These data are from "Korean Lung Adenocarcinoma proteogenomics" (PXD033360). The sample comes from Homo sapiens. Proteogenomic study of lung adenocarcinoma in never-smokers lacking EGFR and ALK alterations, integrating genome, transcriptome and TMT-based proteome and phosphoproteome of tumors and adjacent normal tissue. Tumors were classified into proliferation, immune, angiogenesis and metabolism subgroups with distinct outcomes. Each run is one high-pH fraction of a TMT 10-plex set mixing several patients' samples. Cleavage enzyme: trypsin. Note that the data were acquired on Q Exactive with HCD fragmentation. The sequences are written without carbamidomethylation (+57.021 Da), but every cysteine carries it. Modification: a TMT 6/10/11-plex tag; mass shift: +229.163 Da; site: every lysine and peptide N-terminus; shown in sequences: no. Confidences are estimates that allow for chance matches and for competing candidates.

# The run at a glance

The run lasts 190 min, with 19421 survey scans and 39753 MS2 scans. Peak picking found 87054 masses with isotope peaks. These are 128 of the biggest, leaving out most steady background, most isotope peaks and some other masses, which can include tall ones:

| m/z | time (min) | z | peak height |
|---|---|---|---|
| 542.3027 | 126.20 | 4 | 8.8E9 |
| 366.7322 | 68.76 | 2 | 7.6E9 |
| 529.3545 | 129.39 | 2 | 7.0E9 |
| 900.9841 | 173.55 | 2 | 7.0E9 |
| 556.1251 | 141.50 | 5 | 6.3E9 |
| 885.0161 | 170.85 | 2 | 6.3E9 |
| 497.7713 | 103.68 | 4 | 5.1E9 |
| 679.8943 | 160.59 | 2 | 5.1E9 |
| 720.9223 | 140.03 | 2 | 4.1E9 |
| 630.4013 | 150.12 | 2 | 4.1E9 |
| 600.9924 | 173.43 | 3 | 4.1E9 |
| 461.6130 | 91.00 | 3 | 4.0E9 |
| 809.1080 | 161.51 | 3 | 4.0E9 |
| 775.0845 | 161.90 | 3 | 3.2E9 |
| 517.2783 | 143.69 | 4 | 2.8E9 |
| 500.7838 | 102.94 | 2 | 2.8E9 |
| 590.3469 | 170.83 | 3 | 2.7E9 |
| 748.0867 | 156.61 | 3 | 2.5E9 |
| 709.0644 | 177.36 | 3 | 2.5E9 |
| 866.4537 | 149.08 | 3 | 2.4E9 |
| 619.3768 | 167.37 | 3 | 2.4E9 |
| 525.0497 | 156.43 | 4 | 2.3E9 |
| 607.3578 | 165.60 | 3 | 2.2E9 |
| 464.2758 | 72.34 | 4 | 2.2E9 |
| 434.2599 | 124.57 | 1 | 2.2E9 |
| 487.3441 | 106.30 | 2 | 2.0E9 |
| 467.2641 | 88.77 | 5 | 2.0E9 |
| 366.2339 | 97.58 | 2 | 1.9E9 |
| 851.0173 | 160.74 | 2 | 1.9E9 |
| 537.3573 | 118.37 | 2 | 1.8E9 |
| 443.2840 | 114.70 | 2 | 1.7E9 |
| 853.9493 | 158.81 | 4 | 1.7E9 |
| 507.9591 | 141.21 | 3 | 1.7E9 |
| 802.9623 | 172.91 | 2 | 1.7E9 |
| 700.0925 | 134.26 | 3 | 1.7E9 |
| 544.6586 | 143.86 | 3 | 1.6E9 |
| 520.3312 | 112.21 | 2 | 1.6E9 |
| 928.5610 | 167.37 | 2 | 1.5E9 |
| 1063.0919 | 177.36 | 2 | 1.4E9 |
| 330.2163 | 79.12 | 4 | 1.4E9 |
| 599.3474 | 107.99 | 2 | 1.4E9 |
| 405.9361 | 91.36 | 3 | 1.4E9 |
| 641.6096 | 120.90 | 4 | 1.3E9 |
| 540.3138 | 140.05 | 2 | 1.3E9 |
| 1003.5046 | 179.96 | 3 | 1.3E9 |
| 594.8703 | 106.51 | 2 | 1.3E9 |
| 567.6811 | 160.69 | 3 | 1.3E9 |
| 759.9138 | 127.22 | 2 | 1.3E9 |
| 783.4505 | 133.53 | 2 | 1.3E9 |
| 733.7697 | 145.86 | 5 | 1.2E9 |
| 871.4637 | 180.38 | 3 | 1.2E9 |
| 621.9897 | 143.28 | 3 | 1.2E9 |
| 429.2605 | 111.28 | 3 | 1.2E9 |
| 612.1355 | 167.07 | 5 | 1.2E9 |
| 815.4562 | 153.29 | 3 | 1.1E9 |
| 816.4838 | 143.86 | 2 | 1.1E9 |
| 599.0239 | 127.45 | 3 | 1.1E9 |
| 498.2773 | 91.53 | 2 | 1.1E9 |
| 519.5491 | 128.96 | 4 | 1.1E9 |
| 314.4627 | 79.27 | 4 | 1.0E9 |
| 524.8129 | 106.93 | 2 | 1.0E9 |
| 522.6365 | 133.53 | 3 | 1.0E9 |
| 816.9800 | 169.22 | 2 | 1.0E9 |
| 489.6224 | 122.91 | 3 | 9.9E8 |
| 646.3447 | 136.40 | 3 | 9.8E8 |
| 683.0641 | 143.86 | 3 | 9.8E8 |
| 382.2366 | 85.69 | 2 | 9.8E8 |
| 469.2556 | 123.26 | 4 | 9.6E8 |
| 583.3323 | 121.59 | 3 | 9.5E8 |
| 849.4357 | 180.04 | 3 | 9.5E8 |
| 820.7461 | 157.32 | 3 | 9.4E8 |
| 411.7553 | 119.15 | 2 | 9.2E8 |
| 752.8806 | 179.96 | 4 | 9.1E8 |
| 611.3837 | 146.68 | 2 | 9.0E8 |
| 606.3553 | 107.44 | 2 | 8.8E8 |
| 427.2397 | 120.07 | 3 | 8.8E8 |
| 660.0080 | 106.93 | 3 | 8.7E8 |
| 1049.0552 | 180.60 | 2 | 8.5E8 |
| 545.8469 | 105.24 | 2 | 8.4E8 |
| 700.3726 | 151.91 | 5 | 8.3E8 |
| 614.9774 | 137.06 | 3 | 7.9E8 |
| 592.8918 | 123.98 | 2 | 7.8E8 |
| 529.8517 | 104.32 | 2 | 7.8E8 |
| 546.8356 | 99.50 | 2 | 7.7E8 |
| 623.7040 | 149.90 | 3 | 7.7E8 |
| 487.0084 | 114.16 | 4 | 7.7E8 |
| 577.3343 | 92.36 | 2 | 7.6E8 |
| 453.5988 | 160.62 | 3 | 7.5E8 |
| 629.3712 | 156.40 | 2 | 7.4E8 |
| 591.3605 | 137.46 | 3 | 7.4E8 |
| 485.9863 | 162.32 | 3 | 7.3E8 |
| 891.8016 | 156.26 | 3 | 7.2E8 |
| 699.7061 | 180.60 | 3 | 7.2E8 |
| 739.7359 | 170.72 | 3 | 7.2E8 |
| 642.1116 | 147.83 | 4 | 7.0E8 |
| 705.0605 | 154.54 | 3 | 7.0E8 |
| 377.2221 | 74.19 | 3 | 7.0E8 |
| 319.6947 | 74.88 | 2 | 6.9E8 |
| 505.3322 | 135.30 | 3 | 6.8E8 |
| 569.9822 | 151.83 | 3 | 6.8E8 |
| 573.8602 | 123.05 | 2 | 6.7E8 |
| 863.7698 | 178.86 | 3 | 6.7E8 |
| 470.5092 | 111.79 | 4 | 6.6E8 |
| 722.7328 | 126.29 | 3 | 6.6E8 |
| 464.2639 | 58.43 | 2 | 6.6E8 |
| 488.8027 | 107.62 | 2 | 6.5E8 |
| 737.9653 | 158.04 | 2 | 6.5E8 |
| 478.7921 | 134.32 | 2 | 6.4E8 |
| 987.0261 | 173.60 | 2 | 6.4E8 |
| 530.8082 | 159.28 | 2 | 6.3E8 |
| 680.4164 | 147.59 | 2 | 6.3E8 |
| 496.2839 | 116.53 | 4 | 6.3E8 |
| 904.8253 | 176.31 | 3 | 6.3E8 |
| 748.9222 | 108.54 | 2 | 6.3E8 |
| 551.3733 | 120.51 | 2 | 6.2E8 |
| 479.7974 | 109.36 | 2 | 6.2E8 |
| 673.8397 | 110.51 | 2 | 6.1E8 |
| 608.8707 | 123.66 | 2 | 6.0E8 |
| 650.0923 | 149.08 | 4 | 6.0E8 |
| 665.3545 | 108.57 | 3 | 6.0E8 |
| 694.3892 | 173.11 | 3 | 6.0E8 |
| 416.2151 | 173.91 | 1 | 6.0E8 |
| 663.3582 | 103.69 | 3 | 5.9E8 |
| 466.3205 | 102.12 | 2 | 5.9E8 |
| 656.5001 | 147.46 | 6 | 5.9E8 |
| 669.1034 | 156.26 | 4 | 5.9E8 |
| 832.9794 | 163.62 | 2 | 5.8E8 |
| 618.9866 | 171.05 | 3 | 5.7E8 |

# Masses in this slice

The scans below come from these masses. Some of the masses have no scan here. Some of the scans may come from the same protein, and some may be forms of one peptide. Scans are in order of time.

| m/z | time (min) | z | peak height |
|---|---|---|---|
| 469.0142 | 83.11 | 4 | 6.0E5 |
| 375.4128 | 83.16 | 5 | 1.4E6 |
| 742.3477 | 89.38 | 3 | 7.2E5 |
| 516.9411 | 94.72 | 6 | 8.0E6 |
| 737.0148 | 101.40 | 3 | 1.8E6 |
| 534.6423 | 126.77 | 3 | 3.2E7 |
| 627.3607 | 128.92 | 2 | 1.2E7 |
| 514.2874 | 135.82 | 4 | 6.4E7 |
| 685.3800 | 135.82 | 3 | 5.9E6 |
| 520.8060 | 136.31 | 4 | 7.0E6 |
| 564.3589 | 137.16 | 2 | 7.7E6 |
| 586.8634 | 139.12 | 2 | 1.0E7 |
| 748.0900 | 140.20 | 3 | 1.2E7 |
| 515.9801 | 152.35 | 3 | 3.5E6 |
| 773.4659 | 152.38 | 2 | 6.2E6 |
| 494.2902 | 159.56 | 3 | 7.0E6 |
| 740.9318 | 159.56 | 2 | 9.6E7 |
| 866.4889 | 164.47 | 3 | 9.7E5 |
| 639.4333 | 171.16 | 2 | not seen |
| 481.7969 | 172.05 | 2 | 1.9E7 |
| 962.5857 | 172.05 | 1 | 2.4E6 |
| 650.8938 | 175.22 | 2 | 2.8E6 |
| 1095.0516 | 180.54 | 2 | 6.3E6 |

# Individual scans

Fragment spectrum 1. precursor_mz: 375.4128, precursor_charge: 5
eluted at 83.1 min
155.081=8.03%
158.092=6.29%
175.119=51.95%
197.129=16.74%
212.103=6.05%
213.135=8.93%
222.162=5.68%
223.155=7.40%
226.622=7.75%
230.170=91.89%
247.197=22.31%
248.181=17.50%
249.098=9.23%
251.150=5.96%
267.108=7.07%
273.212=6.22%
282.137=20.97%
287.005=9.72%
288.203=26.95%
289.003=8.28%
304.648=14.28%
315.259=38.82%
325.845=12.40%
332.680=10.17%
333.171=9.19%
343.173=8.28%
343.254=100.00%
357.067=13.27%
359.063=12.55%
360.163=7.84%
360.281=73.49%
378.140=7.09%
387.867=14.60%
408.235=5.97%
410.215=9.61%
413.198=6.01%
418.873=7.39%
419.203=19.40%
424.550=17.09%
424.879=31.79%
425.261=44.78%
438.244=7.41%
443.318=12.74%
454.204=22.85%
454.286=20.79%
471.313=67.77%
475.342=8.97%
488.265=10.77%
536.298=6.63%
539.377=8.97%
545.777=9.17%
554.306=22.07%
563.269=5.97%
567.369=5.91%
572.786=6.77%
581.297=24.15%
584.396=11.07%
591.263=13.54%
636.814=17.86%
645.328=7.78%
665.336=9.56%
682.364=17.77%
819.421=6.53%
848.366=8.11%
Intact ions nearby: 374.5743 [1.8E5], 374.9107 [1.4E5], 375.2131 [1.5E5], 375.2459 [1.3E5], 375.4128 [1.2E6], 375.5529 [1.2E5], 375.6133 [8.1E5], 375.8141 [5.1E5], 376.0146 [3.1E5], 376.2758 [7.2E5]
Best candidate: LQLQADRHQEHIR (0.99)
Protein: DNA repair protein RAD50 (RAD50, Q92878)
Fragment assignments:
175.12 → y1
288.20 → y2
425.26 → y3
213.14 → y3 2+
554.31 → y4
682.36 → y5
819.42 → y6
410.22 → y6 2+
488.27 → y7 2+
325.85 → y7 3+
545.78 → y8 2+
581.30 → y9 2+
387.87 → y9 3+
645.33 → y10 2+
343.25 → b1
471.31 → b2
584.40 → b3
158.09 → y1-NH3
408.24 → y3-NH3
536.30 → y4-H2O
665.34 → y5-NH3
332.68 → y5-H2O 2+
333.17 → y5-NH3 2+
572.79 → y9-NH3 2+
636.81 → y10-NH3 2+
454.29 → b2-NH3
567.37 → b3-NH3
315.26 → a1
443.32 → a2
223.16 → internal HI-CO
249.10 → internal EH-H2O
251.15 → internal HI
267.11 → internal EH
343.17 → internal ADR
230.17 → tag ion

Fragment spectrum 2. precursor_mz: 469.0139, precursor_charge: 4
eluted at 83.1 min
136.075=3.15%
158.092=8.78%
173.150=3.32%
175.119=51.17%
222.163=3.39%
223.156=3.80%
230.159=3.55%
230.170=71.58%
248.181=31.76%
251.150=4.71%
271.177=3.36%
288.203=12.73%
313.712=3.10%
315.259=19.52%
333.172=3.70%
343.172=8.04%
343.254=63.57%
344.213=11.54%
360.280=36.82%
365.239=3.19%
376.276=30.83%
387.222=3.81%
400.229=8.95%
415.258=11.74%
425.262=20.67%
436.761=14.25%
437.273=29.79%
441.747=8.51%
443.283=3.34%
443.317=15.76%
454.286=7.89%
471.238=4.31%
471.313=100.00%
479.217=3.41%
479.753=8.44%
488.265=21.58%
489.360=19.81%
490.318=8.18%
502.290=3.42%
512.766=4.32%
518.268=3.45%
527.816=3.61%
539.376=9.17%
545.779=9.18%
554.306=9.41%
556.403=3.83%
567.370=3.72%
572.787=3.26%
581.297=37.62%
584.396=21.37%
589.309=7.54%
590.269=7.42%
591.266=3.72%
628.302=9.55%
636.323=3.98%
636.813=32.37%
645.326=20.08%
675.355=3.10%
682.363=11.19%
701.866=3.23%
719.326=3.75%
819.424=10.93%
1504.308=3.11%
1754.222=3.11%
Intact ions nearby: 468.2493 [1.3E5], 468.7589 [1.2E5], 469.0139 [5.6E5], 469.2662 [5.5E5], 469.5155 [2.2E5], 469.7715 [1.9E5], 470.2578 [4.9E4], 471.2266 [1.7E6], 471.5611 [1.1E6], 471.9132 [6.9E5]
The same neutral mass as scan 1, in a different charge state and at about the same time. The peaks in common include scan 1's y3, y4, y5, y6, y7 2+, y8 2+, y9 2+ and y10 2+.
Best candidate: LQLQADRHQEHIR (0.99)
Protein: DNA repair protein RAD50 (RAD50, Q92878)
Fragment assignments:
175.12 → y1
288.20 → y2
425.26 → y3
554.31 → y4
682.36 → y5
819.42 → y6
488.27 → y7 2+
545.78 → y8 2+
581.30 → y9 2+
645.33 → y10 2+
701.87 → y11 2+
343.25 → b1
471.31 → b2
584.40 → b3
527.82 → b7 2+
158.09 → y1-NH3
271.18 → y2-NH3
333.17 → y5-NH3 2+
479.75 → y7-NH3 2+
572.79 → y9-NH3 2+
636.32 → y10-H2O 2+
636.81 → y10-NH3 2+
454.29 → b2-NH3
567.37 → b3-NH3
315.26 → a1
443.32 → a2
556.40 → a3
223.16 → internal HI-CO
251.15 → internal HI
343.17 → internal ADR
230.17 → tag ion

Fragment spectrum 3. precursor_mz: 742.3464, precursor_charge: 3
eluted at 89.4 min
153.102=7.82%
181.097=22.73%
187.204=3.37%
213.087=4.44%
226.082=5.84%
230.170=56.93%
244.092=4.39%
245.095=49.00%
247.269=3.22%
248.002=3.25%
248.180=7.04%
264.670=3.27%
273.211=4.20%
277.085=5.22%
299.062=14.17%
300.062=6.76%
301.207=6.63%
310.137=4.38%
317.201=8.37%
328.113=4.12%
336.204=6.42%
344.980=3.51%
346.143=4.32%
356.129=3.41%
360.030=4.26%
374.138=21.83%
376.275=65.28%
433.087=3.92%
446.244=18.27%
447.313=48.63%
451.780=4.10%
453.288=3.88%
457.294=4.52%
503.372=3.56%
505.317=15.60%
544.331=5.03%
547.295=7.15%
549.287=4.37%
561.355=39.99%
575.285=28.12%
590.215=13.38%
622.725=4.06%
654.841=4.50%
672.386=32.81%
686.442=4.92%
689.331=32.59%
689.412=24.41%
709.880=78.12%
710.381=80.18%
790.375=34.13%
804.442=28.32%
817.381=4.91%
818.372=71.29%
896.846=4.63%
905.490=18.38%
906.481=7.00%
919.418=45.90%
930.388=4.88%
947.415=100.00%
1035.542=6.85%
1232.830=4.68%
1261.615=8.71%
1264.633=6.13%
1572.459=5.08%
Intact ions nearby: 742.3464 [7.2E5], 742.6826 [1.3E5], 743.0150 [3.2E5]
Best candidate: SEENEEPM[+15.9949]ETDQNAK (0.99)
Protein: Heat shock 70 kDa protein 4 (HSPA4, P34932)
Fragment assignments:
376.28 → y1
447.31 → y2
561.36 → y3
689.41 → y4
804.44 → y5
905.49 → y6
317.20 → b1
446.24 → b2
575.29 → b3
689.33 → b4
818.37 → b5
947.42 → b6
544.33 → y3-NH3
672.39 → y4-NH3
930.39 → b6-NH3
547.30 → a3
790.38 → a5
919.42 → a6
226.08 → internal EN-H2O
244.09 → internal EN
245.10 → internal PM[+15.9949]
277.09 → internal M[+15.9949]E
356.13 → internal EPM[+15.9949]-H2O
374.14 → internal EPM[+15.9949]
590.22 → internal PM[+15.9949]ETD
230.17 → tag ion

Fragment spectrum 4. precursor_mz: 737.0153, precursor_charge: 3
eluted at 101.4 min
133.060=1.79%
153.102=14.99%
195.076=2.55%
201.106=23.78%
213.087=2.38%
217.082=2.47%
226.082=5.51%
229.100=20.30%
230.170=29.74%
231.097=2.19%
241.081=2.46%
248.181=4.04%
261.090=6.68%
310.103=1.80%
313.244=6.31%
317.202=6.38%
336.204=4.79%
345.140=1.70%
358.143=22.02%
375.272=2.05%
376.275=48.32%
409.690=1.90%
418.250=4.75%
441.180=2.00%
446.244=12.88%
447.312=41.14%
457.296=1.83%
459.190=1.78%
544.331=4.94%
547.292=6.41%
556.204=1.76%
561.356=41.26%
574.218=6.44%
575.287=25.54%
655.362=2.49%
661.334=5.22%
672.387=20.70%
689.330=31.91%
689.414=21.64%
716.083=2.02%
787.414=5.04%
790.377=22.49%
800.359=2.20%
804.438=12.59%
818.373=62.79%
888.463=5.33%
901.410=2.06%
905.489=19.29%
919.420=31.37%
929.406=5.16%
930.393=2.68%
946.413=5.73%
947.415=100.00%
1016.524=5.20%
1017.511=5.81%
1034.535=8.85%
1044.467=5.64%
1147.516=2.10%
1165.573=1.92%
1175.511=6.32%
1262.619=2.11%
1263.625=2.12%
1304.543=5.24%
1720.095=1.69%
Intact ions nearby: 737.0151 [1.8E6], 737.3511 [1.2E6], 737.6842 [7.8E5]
Relative to scan 3, this peptide measures about 15.99 Da lighter. Recurring here: that scan's b5, b6, y1, y2, y3, y4, y5 and y6.
Best candidate: SEENEEPMETDQNAK (0.99)
Protein: Heat shock 70 kDa protein 4 (HSPA4, P34932)
Fragment assignments:
376.28 → y1
447.31 → y2
561.36 → y3
689.41 → y4
804.44 → y5
905.49 → y6
1034.54 → y7
1165.57 → y8
1262.62 → y9
317.20 → b1
446.24 → b2
575.29 → b3
689.33 → b4
818.37 → b5
947.42 → b6
1044.47 → b7
1175.51 → b8
1304.54 → b9
544.33 → y3-NH3
672.39 → y4-NH3
787.41 → y5-NH3
888.46 → y6-NH3
1016.52 → y7-H2O
1017.51 → y7-NH3
800.36 → b5-H2O
929.41 → b6-H2O
930.39 → b6-NH3
418.25 → a2
547.29 → a3
661.33 → a4
790.38 → a5
919.42 → a6
1147.52 → a8
201.11 → internal PM-CO
213.09 → internal ET-H2O
217.08 → internal TD
229.10 → internal PM
231.10 → internal ET
261.09 → internal ME
345.14 → internal TDQ
358.14 → internal EPM
459.19 → internal PMET
574.22 → internal PMETD
230.17 → tag ion
1263.63 → y9 M+1

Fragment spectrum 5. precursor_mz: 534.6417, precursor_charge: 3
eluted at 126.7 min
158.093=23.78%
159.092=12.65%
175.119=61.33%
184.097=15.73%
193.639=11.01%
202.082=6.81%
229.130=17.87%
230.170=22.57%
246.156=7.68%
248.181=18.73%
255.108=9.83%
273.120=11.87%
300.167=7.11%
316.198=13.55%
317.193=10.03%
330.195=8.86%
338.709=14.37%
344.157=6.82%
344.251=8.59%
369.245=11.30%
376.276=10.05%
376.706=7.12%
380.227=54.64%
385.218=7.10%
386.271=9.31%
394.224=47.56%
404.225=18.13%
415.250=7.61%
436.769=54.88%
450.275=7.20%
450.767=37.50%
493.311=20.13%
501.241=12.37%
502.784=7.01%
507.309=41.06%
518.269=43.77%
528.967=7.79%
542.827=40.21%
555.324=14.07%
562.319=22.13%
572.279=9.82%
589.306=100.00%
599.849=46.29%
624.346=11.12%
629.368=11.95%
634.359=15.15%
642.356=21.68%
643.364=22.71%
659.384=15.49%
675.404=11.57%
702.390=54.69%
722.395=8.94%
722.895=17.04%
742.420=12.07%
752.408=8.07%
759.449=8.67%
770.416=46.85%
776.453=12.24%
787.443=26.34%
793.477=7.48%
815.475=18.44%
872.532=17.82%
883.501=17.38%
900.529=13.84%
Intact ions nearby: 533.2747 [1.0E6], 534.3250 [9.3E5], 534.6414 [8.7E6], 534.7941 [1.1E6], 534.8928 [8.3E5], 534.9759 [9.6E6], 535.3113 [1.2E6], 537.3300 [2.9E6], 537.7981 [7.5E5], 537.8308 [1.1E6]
Best candidate: RWSQLLANSAAR (0.99)
Protein: Spectrin alpha chain, non-erythrocytic 1 (SPTAN1, Q13813)
Fragment assignments:
175.12 → y1
246.16 → y2
317.19 → y3
404.23 → y4
518.27 → y5
589.31 → y6
702.39 → y7
815.48 → y8
386.27 → b1
193.64 → b1 2+
659.38 → b3
330.20 → b3 2+
787.44 → b4
394.22 → b4 2+
900.53 → b5
450.77 → b5 2+
507.31 → b6 2+
542.83 → b7 2+
599.85 → b8 2+
643.36 → b9 2+
158.09 → y1-NH3
229.13 → y2-NH3
300.17 → y3-NH3
501.24 → y5-NH3
572.28 → y6-NH3
555.32 → b2-NH3
642.36 → b3-NH3
770.42 → b4-NH3
385.22 → b4-H2O 2+
883.50 → b5-NH3
634.36 → b9-H2O 2+
759.45 → a4
872.53 → a5
528.97 → parent-NH3 3+
202.08 → internal NS
255.11 → internal ANS-H2O
273.12 → internal ANS
344.16 → internal ANSA
159.09 → imm. W
230.17 → tag ion

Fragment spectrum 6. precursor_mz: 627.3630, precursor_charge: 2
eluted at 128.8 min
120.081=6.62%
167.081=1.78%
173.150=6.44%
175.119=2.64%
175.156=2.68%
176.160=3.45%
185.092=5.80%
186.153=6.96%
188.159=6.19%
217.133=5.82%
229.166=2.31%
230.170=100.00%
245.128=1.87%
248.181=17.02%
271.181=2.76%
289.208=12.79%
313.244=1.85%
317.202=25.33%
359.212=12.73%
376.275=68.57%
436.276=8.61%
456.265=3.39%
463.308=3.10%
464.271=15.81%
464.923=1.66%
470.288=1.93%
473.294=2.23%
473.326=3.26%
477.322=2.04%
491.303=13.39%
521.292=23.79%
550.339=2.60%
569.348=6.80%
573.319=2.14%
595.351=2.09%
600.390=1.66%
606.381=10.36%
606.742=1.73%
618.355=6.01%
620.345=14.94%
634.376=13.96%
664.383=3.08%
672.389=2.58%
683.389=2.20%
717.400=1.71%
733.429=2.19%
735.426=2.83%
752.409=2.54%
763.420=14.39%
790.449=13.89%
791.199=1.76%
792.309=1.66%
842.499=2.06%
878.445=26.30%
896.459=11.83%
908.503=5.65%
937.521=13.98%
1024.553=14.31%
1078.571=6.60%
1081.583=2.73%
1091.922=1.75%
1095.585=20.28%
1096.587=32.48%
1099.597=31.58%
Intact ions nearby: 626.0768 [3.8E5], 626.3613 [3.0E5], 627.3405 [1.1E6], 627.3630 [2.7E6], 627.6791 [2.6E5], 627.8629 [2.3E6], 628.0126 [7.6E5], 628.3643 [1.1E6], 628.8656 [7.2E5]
Best candidate: SFGIEDK (0.99)
Protein: DNA repair protein RAD50 (RAD50, Q92878)
Fragment assignments:
376.28 → y1
491.30 → y2
620.35 → y3
733.43 → y4
790.45 → y5
937.52 → y6
317.20 → b1
464.27 → b2
521.29 → b3
634.38 → b4
763.42 → b5
878.45 → b6
473.29 → y2-H2O
289.21 → a1
436.28 → a2
606.38 → a4
735.43 → a5
618.36 → parent-H2O 2+
120.08 → imm. F
230.17 → tag ion

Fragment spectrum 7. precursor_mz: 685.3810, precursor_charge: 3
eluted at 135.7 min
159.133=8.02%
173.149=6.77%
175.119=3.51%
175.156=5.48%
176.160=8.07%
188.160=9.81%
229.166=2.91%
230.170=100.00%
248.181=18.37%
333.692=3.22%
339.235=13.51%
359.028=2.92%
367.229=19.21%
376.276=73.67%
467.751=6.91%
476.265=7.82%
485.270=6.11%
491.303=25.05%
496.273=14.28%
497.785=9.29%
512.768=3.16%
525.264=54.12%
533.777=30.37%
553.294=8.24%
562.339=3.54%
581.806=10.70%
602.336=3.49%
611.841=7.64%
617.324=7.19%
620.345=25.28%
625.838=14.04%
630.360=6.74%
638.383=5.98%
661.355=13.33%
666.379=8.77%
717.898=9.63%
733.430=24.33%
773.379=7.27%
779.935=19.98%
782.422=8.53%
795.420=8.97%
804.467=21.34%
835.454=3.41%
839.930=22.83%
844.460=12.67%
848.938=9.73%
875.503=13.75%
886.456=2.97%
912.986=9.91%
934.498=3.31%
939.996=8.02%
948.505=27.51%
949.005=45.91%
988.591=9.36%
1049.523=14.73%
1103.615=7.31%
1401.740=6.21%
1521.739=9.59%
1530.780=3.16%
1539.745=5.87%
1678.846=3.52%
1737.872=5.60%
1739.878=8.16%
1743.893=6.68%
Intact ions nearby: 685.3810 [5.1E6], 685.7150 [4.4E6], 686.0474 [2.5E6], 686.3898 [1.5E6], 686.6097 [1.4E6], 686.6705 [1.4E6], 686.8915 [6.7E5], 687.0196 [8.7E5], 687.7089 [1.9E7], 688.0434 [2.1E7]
Best candidate: HEGLERDLAALEDK (0.99)
Protein: Spectrin alpha chain, non-erythrocytic 1 (SPTAN1, Q13813)
Fragment assignments:
376.28 → y1
491.30 → y2
620.35 → y3
733.43 → y4
804.47 → y5
875.50 → y6
988.59 → y7
1103.62 → y8
630.36 → y9 2+
779.94 → y12 2+
844.46 → y13 2+
367.23 → b1
496.27 → b2
553.29 → b3
666.38 → b4
333.69 → b4 2+
795.42 → b5
476.27 → b6 2+
533.78 → b7 2+
625.84 → b9 2+
661.36 → b10 2+
717.90 → b11 2+
782.42 → b12 2+
1678.85 → b13
839.93 → b13 2+
602.34 → y3-H2O
835.45 → y13-H2O 2+
934.50 → b6-NH3
467.75 → b6-NH3 2+
1049.52 → b7-NH3
525.26 → b7-NH3 2+
581.81 → b8-NH3 2+
617.32 → b9-NH3 2+
339.24 → a1
638.38 → a4
230.17 → tag ion

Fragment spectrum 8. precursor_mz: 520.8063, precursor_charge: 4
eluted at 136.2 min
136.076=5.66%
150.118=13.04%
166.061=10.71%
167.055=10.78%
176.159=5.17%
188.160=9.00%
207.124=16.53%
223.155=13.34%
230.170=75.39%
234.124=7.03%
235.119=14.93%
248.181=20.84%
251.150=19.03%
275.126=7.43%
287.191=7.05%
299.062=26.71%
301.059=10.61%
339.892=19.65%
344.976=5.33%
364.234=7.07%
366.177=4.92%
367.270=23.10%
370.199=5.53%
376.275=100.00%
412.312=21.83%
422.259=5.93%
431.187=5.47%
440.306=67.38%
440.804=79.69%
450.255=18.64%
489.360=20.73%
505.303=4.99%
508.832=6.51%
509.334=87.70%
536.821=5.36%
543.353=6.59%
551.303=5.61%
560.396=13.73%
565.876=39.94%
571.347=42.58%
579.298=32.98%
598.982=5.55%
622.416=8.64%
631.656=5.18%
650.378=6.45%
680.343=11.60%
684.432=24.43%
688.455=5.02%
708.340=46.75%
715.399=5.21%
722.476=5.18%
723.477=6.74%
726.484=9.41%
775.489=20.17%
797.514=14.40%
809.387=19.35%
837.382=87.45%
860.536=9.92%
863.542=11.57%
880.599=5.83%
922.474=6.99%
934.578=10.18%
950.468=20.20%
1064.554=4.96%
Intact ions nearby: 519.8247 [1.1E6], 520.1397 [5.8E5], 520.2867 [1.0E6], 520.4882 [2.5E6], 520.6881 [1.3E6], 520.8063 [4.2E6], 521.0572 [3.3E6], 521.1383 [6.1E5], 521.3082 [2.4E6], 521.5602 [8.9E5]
Best candidate: GYEEEIIHFKK (0.99)
Protein: DNA repair protein RAD50 (RAD50, Q92878)
Fragment assignments:
376.28 → y1
367.27 → y2 2+
880.60 → y3
440.80 → y3 2+
509.33 → y4 2+
339.89 → y4 3+
565.88 → y5 2+
622.42 → y6 2+
287.19 → b1
450.26 → b2
579.30 → b3
708.34 → b4
837.38 → b5
950.47 → b6
422.26 → a2
551.30 → a3
680.34 → a4
809.39 → a5
922.47 → a6
223.16 → internal IH-CO
251.15 → internal IH
364.23 → internal IIH
136.08 → imm. Y
230.17 → tag ion

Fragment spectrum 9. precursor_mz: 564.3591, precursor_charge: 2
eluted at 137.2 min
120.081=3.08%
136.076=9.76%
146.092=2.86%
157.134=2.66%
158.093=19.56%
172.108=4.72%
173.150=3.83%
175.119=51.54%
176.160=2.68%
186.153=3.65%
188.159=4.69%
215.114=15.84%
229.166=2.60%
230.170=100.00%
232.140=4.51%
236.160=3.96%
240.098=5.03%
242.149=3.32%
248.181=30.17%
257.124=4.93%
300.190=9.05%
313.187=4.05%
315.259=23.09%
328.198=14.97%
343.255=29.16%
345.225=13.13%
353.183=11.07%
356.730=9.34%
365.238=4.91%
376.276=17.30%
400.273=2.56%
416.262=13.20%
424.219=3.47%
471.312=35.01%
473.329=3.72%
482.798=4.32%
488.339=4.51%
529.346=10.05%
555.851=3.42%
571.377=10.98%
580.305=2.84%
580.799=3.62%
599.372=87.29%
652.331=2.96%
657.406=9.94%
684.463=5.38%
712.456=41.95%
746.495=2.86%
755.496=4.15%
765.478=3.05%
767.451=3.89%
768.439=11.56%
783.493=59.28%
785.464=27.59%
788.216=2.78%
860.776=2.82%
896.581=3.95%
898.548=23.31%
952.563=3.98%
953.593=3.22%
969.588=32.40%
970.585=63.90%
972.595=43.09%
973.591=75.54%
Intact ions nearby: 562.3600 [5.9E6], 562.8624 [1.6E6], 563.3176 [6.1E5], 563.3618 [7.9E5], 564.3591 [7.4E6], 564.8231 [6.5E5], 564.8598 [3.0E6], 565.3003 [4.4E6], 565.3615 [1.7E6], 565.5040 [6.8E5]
Best candidate: LQQLALGR (0.99)
Protein: RNA-binding protein 15 (RBM15, Q96T37)
Fragment assignments:
175.12 → y1
232.14 → y2
345.23 → y3
416.26 → y4
529.35 → y5
657.41 → y6
785.46 → y7
343.26 → b1
471.31 → b2
599.37 → b3
712.46 → b4
783.49 → b5
896.58 → b6
953.59 → b7
158.09 → y1-NH3
215.11 → y2-NH3
328.20 → y3-NH3
768.44 → y7-NH3
765.48 → b5-H2O
315.26 → a1
571.38 → a3
684.46 → a4
755.50 → a5
555.85 → parent-NH3 2+
242.15 → internal QL
257.12 → internal QQ
313.19 → internal QLA
230.17 → tag ion

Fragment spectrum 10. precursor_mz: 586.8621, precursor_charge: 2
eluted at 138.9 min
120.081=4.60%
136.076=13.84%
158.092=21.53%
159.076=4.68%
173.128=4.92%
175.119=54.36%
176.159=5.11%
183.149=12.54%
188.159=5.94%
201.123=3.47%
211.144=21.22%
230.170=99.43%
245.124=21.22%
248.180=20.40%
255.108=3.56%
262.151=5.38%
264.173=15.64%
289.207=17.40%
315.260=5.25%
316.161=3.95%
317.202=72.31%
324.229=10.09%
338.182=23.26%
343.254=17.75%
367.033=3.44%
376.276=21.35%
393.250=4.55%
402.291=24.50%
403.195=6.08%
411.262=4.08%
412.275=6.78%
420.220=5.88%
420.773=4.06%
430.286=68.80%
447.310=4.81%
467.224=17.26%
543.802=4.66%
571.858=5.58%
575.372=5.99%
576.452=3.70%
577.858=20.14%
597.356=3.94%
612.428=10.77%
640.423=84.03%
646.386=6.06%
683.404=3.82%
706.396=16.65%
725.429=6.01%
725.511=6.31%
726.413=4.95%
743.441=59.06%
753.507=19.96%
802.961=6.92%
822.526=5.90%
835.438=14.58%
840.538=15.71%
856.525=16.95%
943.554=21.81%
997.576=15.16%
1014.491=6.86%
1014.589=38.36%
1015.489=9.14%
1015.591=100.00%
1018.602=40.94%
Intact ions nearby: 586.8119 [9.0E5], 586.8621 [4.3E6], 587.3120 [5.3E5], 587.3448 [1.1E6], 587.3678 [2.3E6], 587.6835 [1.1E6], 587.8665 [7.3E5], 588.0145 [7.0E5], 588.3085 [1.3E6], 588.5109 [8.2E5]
Best candidate: SLPLISASR (0.99)
Protein: Rho guanine nucleotide exchange factor 16 (ARHGEF16, Q5VV41)
Fragment assignments:
175.12 → y1
262.15 → y2
420.22 → y4
646.39 → y6
743.44 → y7
856.53 → y8
317.20 → b1
430.29 → b2
640.42 → b4
753.51 → b5
840.54 → b6
158.09 → y1-NH3
245.12 → y2-NH3
316.16 → y3-NH3
403.20 → y4-NH3
725.43 → y7-H2O
726.41 → y7-NH3
412.28 → b2-H2O
822.53 → b6-H2O
289.21 → a1
402.29 → a2
612.43 → a4
725.51 → a5
577.86 → parent-H2O 2+
159.08 → internal SA
173.13 → internal IS-CO
183.15 → internal LP-CO
201.12 → internal IS
211.14 → internal LP
324.23 → internal LPL
411.26 → internal PLIS
230.17 → tag ion

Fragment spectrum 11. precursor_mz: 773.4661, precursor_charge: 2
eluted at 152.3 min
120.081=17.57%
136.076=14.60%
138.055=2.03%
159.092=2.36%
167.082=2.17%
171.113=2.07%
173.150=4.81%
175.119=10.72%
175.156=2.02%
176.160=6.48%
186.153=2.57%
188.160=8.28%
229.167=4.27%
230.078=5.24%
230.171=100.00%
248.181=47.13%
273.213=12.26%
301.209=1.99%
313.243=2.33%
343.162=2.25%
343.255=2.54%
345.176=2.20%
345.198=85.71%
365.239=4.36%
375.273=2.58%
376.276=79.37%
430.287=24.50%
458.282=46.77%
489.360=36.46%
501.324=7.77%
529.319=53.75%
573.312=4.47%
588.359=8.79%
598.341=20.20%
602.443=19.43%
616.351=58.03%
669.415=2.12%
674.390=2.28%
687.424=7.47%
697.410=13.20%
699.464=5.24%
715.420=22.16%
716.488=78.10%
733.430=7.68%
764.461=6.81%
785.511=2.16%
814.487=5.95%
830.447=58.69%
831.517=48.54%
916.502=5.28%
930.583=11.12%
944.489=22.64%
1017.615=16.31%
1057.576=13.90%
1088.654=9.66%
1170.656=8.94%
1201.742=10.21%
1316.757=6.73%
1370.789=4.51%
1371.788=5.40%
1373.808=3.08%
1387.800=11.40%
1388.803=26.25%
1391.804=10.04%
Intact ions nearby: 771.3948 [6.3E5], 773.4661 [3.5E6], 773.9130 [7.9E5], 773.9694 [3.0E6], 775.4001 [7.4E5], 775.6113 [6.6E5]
Best candidate: DLASVN[+0.9840]NLLK (0.99)
Protein: Spectrin alpha chain, non-erythrocytic 1 (SPTAN1, Q13813)
Fragment assignments:
376.28 → y1
489.36 → y2
602.44 → y3
716.49 → y4
831.52 → y5
930.58 → y6
1017.62 → y7
1088.65 → y8
1201.74 → y9
345.20 → b1
458.28 → b2
529.32 → b3
616.35 → b4
715.42 → b5
830.45 → b6
944.49 → b7
1057.58 → b8
1170.66 → b9
699.46 → y4-NH3
814.49 → y5-NH3
598.34 → b4-H2O
697.41 → b5-H2O
430.29 → a2
501.32 → a3
588.36 → a4
687.42 → a5
764.46 → parent-H2O 2+
230.08 → internal N[+0.9840]N
343.16 → internal N[+0.9840]NL
230.17 → tag ion

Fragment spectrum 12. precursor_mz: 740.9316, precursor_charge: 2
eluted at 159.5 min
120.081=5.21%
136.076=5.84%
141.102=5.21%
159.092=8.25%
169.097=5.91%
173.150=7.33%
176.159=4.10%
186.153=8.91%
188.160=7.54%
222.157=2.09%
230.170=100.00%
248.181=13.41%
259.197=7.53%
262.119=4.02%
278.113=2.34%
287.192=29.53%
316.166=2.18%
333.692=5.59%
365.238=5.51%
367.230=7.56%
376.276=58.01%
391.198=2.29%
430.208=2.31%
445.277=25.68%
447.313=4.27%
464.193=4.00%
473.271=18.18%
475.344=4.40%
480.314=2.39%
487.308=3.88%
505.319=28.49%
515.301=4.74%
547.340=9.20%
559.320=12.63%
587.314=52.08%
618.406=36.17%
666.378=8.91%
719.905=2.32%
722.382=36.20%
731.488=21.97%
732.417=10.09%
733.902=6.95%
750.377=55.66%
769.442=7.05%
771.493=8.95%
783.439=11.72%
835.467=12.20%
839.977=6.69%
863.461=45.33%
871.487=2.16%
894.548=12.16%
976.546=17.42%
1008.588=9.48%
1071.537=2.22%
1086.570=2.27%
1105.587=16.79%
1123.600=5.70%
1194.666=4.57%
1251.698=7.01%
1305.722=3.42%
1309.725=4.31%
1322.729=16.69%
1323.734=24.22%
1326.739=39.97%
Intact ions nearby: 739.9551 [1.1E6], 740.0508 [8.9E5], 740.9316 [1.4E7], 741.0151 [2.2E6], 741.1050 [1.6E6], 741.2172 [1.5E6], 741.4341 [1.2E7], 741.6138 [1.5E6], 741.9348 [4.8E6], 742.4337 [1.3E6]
Best candidate: GWNYILEK (0.99)
Protein: Nicotinamide phosphoribosyltransferase (NAMPT, P43490)
Fragment assignments:
376.28 → y1
505.32 → y2
618.41 → y3
731.49 → y4
894.55 → y5
1008.59 → y6
1194.67 → y7
287.19 → b1
473.27 → b2
587.31 → b3
750.38 → b4
863.46 → b5
976.55 → b6
1105.59 → b7
487.31 → y2-H2O
259.20 → a1
445.28 → a2
559.32 → a3
722.38 → a4
835.47 → a5
732.42 → parent-NH3 2+
278.11 → internal NY
391.20 → internal NYI
464.19 → internal WNY
136.08 → imm. Y
159.09 → imm. W
230.17 → tag ion

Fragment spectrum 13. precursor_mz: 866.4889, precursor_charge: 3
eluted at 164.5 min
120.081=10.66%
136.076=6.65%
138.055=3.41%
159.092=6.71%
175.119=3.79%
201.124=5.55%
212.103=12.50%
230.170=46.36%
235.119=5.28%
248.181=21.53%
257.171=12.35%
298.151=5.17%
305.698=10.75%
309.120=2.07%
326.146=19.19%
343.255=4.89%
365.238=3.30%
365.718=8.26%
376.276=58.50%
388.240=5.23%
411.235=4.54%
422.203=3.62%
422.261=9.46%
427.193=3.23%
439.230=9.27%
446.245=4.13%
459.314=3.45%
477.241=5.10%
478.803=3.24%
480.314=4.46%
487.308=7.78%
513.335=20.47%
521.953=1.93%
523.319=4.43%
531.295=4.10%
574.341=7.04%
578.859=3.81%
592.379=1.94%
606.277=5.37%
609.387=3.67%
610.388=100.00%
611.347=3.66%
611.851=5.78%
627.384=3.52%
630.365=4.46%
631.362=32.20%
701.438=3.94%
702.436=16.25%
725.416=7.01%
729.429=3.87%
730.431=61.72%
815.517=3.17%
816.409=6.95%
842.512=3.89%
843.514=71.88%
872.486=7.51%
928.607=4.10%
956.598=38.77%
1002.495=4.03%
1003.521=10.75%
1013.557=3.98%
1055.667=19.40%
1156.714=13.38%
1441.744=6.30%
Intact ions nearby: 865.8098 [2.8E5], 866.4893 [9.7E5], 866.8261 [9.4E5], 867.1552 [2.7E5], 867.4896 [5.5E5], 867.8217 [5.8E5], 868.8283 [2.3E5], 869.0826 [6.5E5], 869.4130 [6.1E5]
Best candidate: GTVSGVLLVTPNNIMFDPHK (0.99)
Protein: Oxidation resistance protein 1 (OXR1, Q8N573)
Fragment assignments:
376.28 → y1
513.34 → y2
257.17 → y2 2+
610.39 → y3
305.70 → y3 2+
725.42 → y4
872.49 → y5
1003.52 → y6
1441.74 → y10
388.24 → b2
487.31 → b3
574.34 → b4
631.36 → b5
730.43 → b6
843.51 → b7
956.60 → b8
1055.67 → b9
1156.71 → b10
592.38 → y3-H2O
459.31 → a3
702.44 → a6
815.52 → a7
928.61 → a8
201.12 → internal TV
212.10 → internal PN
235.12 → internal PH
326.15 → internal PNN
427.19 → internal TPNN
439.23 → internal PNNI
120.08 → imm. F
230.17 → tag ion

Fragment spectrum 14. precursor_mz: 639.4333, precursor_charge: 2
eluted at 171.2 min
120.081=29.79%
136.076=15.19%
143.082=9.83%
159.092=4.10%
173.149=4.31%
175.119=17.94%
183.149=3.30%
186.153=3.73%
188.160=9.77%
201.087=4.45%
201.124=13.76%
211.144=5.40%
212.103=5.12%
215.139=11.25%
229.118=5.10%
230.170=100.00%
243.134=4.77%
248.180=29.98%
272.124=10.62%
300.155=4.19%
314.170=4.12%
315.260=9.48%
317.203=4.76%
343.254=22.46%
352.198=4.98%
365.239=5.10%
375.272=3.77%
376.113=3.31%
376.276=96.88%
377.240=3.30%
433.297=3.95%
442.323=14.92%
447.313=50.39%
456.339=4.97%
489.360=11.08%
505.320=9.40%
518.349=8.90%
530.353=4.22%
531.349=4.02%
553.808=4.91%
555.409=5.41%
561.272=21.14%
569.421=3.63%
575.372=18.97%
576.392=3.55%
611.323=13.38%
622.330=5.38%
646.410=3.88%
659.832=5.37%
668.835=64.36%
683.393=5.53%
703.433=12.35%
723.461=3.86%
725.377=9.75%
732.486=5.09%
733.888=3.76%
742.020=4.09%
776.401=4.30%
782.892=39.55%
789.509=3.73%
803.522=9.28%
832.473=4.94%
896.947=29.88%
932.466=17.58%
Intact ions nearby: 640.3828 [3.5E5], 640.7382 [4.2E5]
Best candidate: LVLFSLK (0.70)
Protein: BLOC-2 complex member HPS3 (HPS3, Q969F9), if the peptide is right
Fragment assignments:
376.28 → y1
489.36 → y2
576.39 → y3
723.46 → y4
343.25 → b1
442.32 → b2
555.41 → b3
789.51 → b5
315.26 → a1
120.08 → imm. F
230.17 → tag ion

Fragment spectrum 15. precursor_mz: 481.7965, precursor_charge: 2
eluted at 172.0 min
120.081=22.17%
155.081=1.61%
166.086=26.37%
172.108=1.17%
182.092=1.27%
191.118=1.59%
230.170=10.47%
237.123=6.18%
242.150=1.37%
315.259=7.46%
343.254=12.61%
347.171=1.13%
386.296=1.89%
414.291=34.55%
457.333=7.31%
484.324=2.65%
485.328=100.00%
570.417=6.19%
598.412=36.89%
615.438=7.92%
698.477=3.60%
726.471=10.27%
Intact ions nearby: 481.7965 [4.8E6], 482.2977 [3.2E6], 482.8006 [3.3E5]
Best candidate: IAALQAF (0.99)
Protein: Spectrin alpha chain, non-erythrocytic 1 (SPTAN1, Q13813)
Fragment assignments:
166.09 → y1
237.12 → y2
343.25 → b1
414.29 → b2
485.33 → b3
598.41 → b4
726.47 → b5
347.17 → y3-H2O
315.26 → a1
386.30 → a2
457.33 → a3
570.42 → a4
698.48 → a5
242.15 → internal LQ
120.08 → imm. F
230.17 → tag ion

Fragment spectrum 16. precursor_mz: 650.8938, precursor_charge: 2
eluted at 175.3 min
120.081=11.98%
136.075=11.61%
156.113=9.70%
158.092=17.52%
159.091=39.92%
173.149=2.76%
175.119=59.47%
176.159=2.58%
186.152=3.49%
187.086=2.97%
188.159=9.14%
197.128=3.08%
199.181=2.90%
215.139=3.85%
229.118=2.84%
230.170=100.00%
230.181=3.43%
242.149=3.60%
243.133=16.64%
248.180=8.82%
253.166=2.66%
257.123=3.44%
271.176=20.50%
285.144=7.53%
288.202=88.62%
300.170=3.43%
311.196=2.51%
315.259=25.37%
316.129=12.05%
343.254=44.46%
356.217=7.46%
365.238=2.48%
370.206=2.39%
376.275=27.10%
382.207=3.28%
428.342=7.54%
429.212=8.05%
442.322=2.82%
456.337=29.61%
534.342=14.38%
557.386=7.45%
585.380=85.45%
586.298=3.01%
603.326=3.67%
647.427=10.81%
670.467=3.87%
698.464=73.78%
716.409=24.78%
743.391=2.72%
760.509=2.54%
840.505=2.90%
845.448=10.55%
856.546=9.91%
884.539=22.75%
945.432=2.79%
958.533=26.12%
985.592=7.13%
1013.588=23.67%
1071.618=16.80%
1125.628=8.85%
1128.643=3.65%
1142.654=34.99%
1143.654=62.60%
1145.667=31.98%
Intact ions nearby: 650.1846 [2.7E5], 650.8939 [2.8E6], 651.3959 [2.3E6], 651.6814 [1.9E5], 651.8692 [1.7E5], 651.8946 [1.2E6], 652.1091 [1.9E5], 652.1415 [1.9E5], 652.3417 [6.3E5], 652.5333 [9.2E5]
Best candidate: LLELWELR (0.99)
Protein: Spectrin alpha chain, non-erythrocytic 1 (SPTAN1, Q13813)
Fragment assignments:
175.12 → y1
288.20 → y2
603.33 → y4
716.41 → y5
845.45 → y6
958.53 → y7
343.25 → b1
456.34 → b2
585.38 → b3
698.46 → b4
884.54 → b5
1013.59 → b6
158.09 → y1-NH3
271.18 → y2-NH3
586.30 → y4-NH3
315.26 → a1
428.34 → a2
557.39 → a3
670.47 → a4
856.55 → a5
985.59 → a6
215.14 → internal LE-CO
243.13 → internal LE
300.17 → internal LW
316.13 → internal WE
356.22 → internal LEL
429.21 → internal ELW
159.09 → imm. W
230.17 → tag ion

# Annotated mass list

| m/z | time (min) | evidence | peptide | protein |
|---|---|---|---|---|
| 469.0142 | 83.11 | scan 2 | LQLQADRHQEHIR | RAD50 |
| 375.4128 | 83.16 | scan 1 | LQLQADRHQEHIR | RAD50 |
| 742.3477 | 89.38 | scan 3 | SEENEEPM[+15.9949]ETDQNAK | HSPA4 |
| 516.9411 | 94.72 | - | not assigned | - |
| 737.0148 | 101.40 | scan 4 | SEENEEPMETDQNAK | HSPA4 |
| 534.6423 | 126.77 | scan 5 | RWSQLLANSAAR | SPTAN1 |
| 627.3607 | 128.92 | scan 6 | SFGIEDK | RAD50 |
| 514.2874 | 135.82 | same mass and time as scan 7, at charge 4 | HEGLERDLAALEDK | SPTAN1 |
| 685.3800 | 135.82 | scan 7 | HEGLERDLAALEDK | SPTAN1 |
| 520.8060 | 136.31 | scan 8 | GYEEEIIHFKK | RAD50 |
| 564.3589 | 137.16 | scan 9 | LQQLALGR | RBM15 |
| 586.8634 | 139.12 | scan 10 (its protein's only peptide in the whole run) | SLPLISASR | ARHGEF16 (rests on one peptide) |
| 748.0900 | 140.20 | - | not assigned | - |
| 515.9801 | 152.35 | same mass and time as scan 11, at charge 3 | DLASVN[+0.9840]NLLK | SPTAN1 |
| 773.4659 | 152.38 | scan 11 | DLASVN[+0.9840]NLLK | SPTAN1 |
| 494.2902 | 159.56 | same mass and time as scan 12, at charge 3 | GWNYILEK | NAMPT |
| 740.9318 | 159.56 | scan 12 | GWNYILEK | NAMPT |
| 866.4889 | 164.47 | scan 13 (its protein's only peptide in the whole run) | GTVSGVLLVTPNNIMFDPHK | OXR1 (rests on one peptide) |
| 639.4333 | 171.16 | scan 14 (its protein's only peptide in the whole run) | LVLFSLK (uncertain) | HPS3, if the peptide is right (rests on one peptide) |
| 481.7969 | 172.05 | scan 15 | IAALQAF | SPTAN1 |
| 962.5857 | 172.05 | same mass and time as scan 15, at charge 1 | IAALQAF | SPTAN1 |
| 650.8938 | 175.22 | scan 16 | LLELWELR | SPTAN1 |
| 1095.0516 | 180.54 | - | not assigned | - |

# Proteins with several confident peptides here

- Scans 1, 2, 6 and 8: 3 peptides of DNA repair protein RAD50 (RAD50, Q92878). These scans cover residues 14-20, 353-365 and 1080-1090 of its 1312 residues.
- Scans 5, 7, 11, 15 and 16: 5 peptides of Spectrin alpha chain, non-erythrocytic 1 (SPTAN1, Q13813). These scans cover residues 297-310, 452-459, 1501-1507, 1689-1698 and 2064-2075 of its 2472 residues.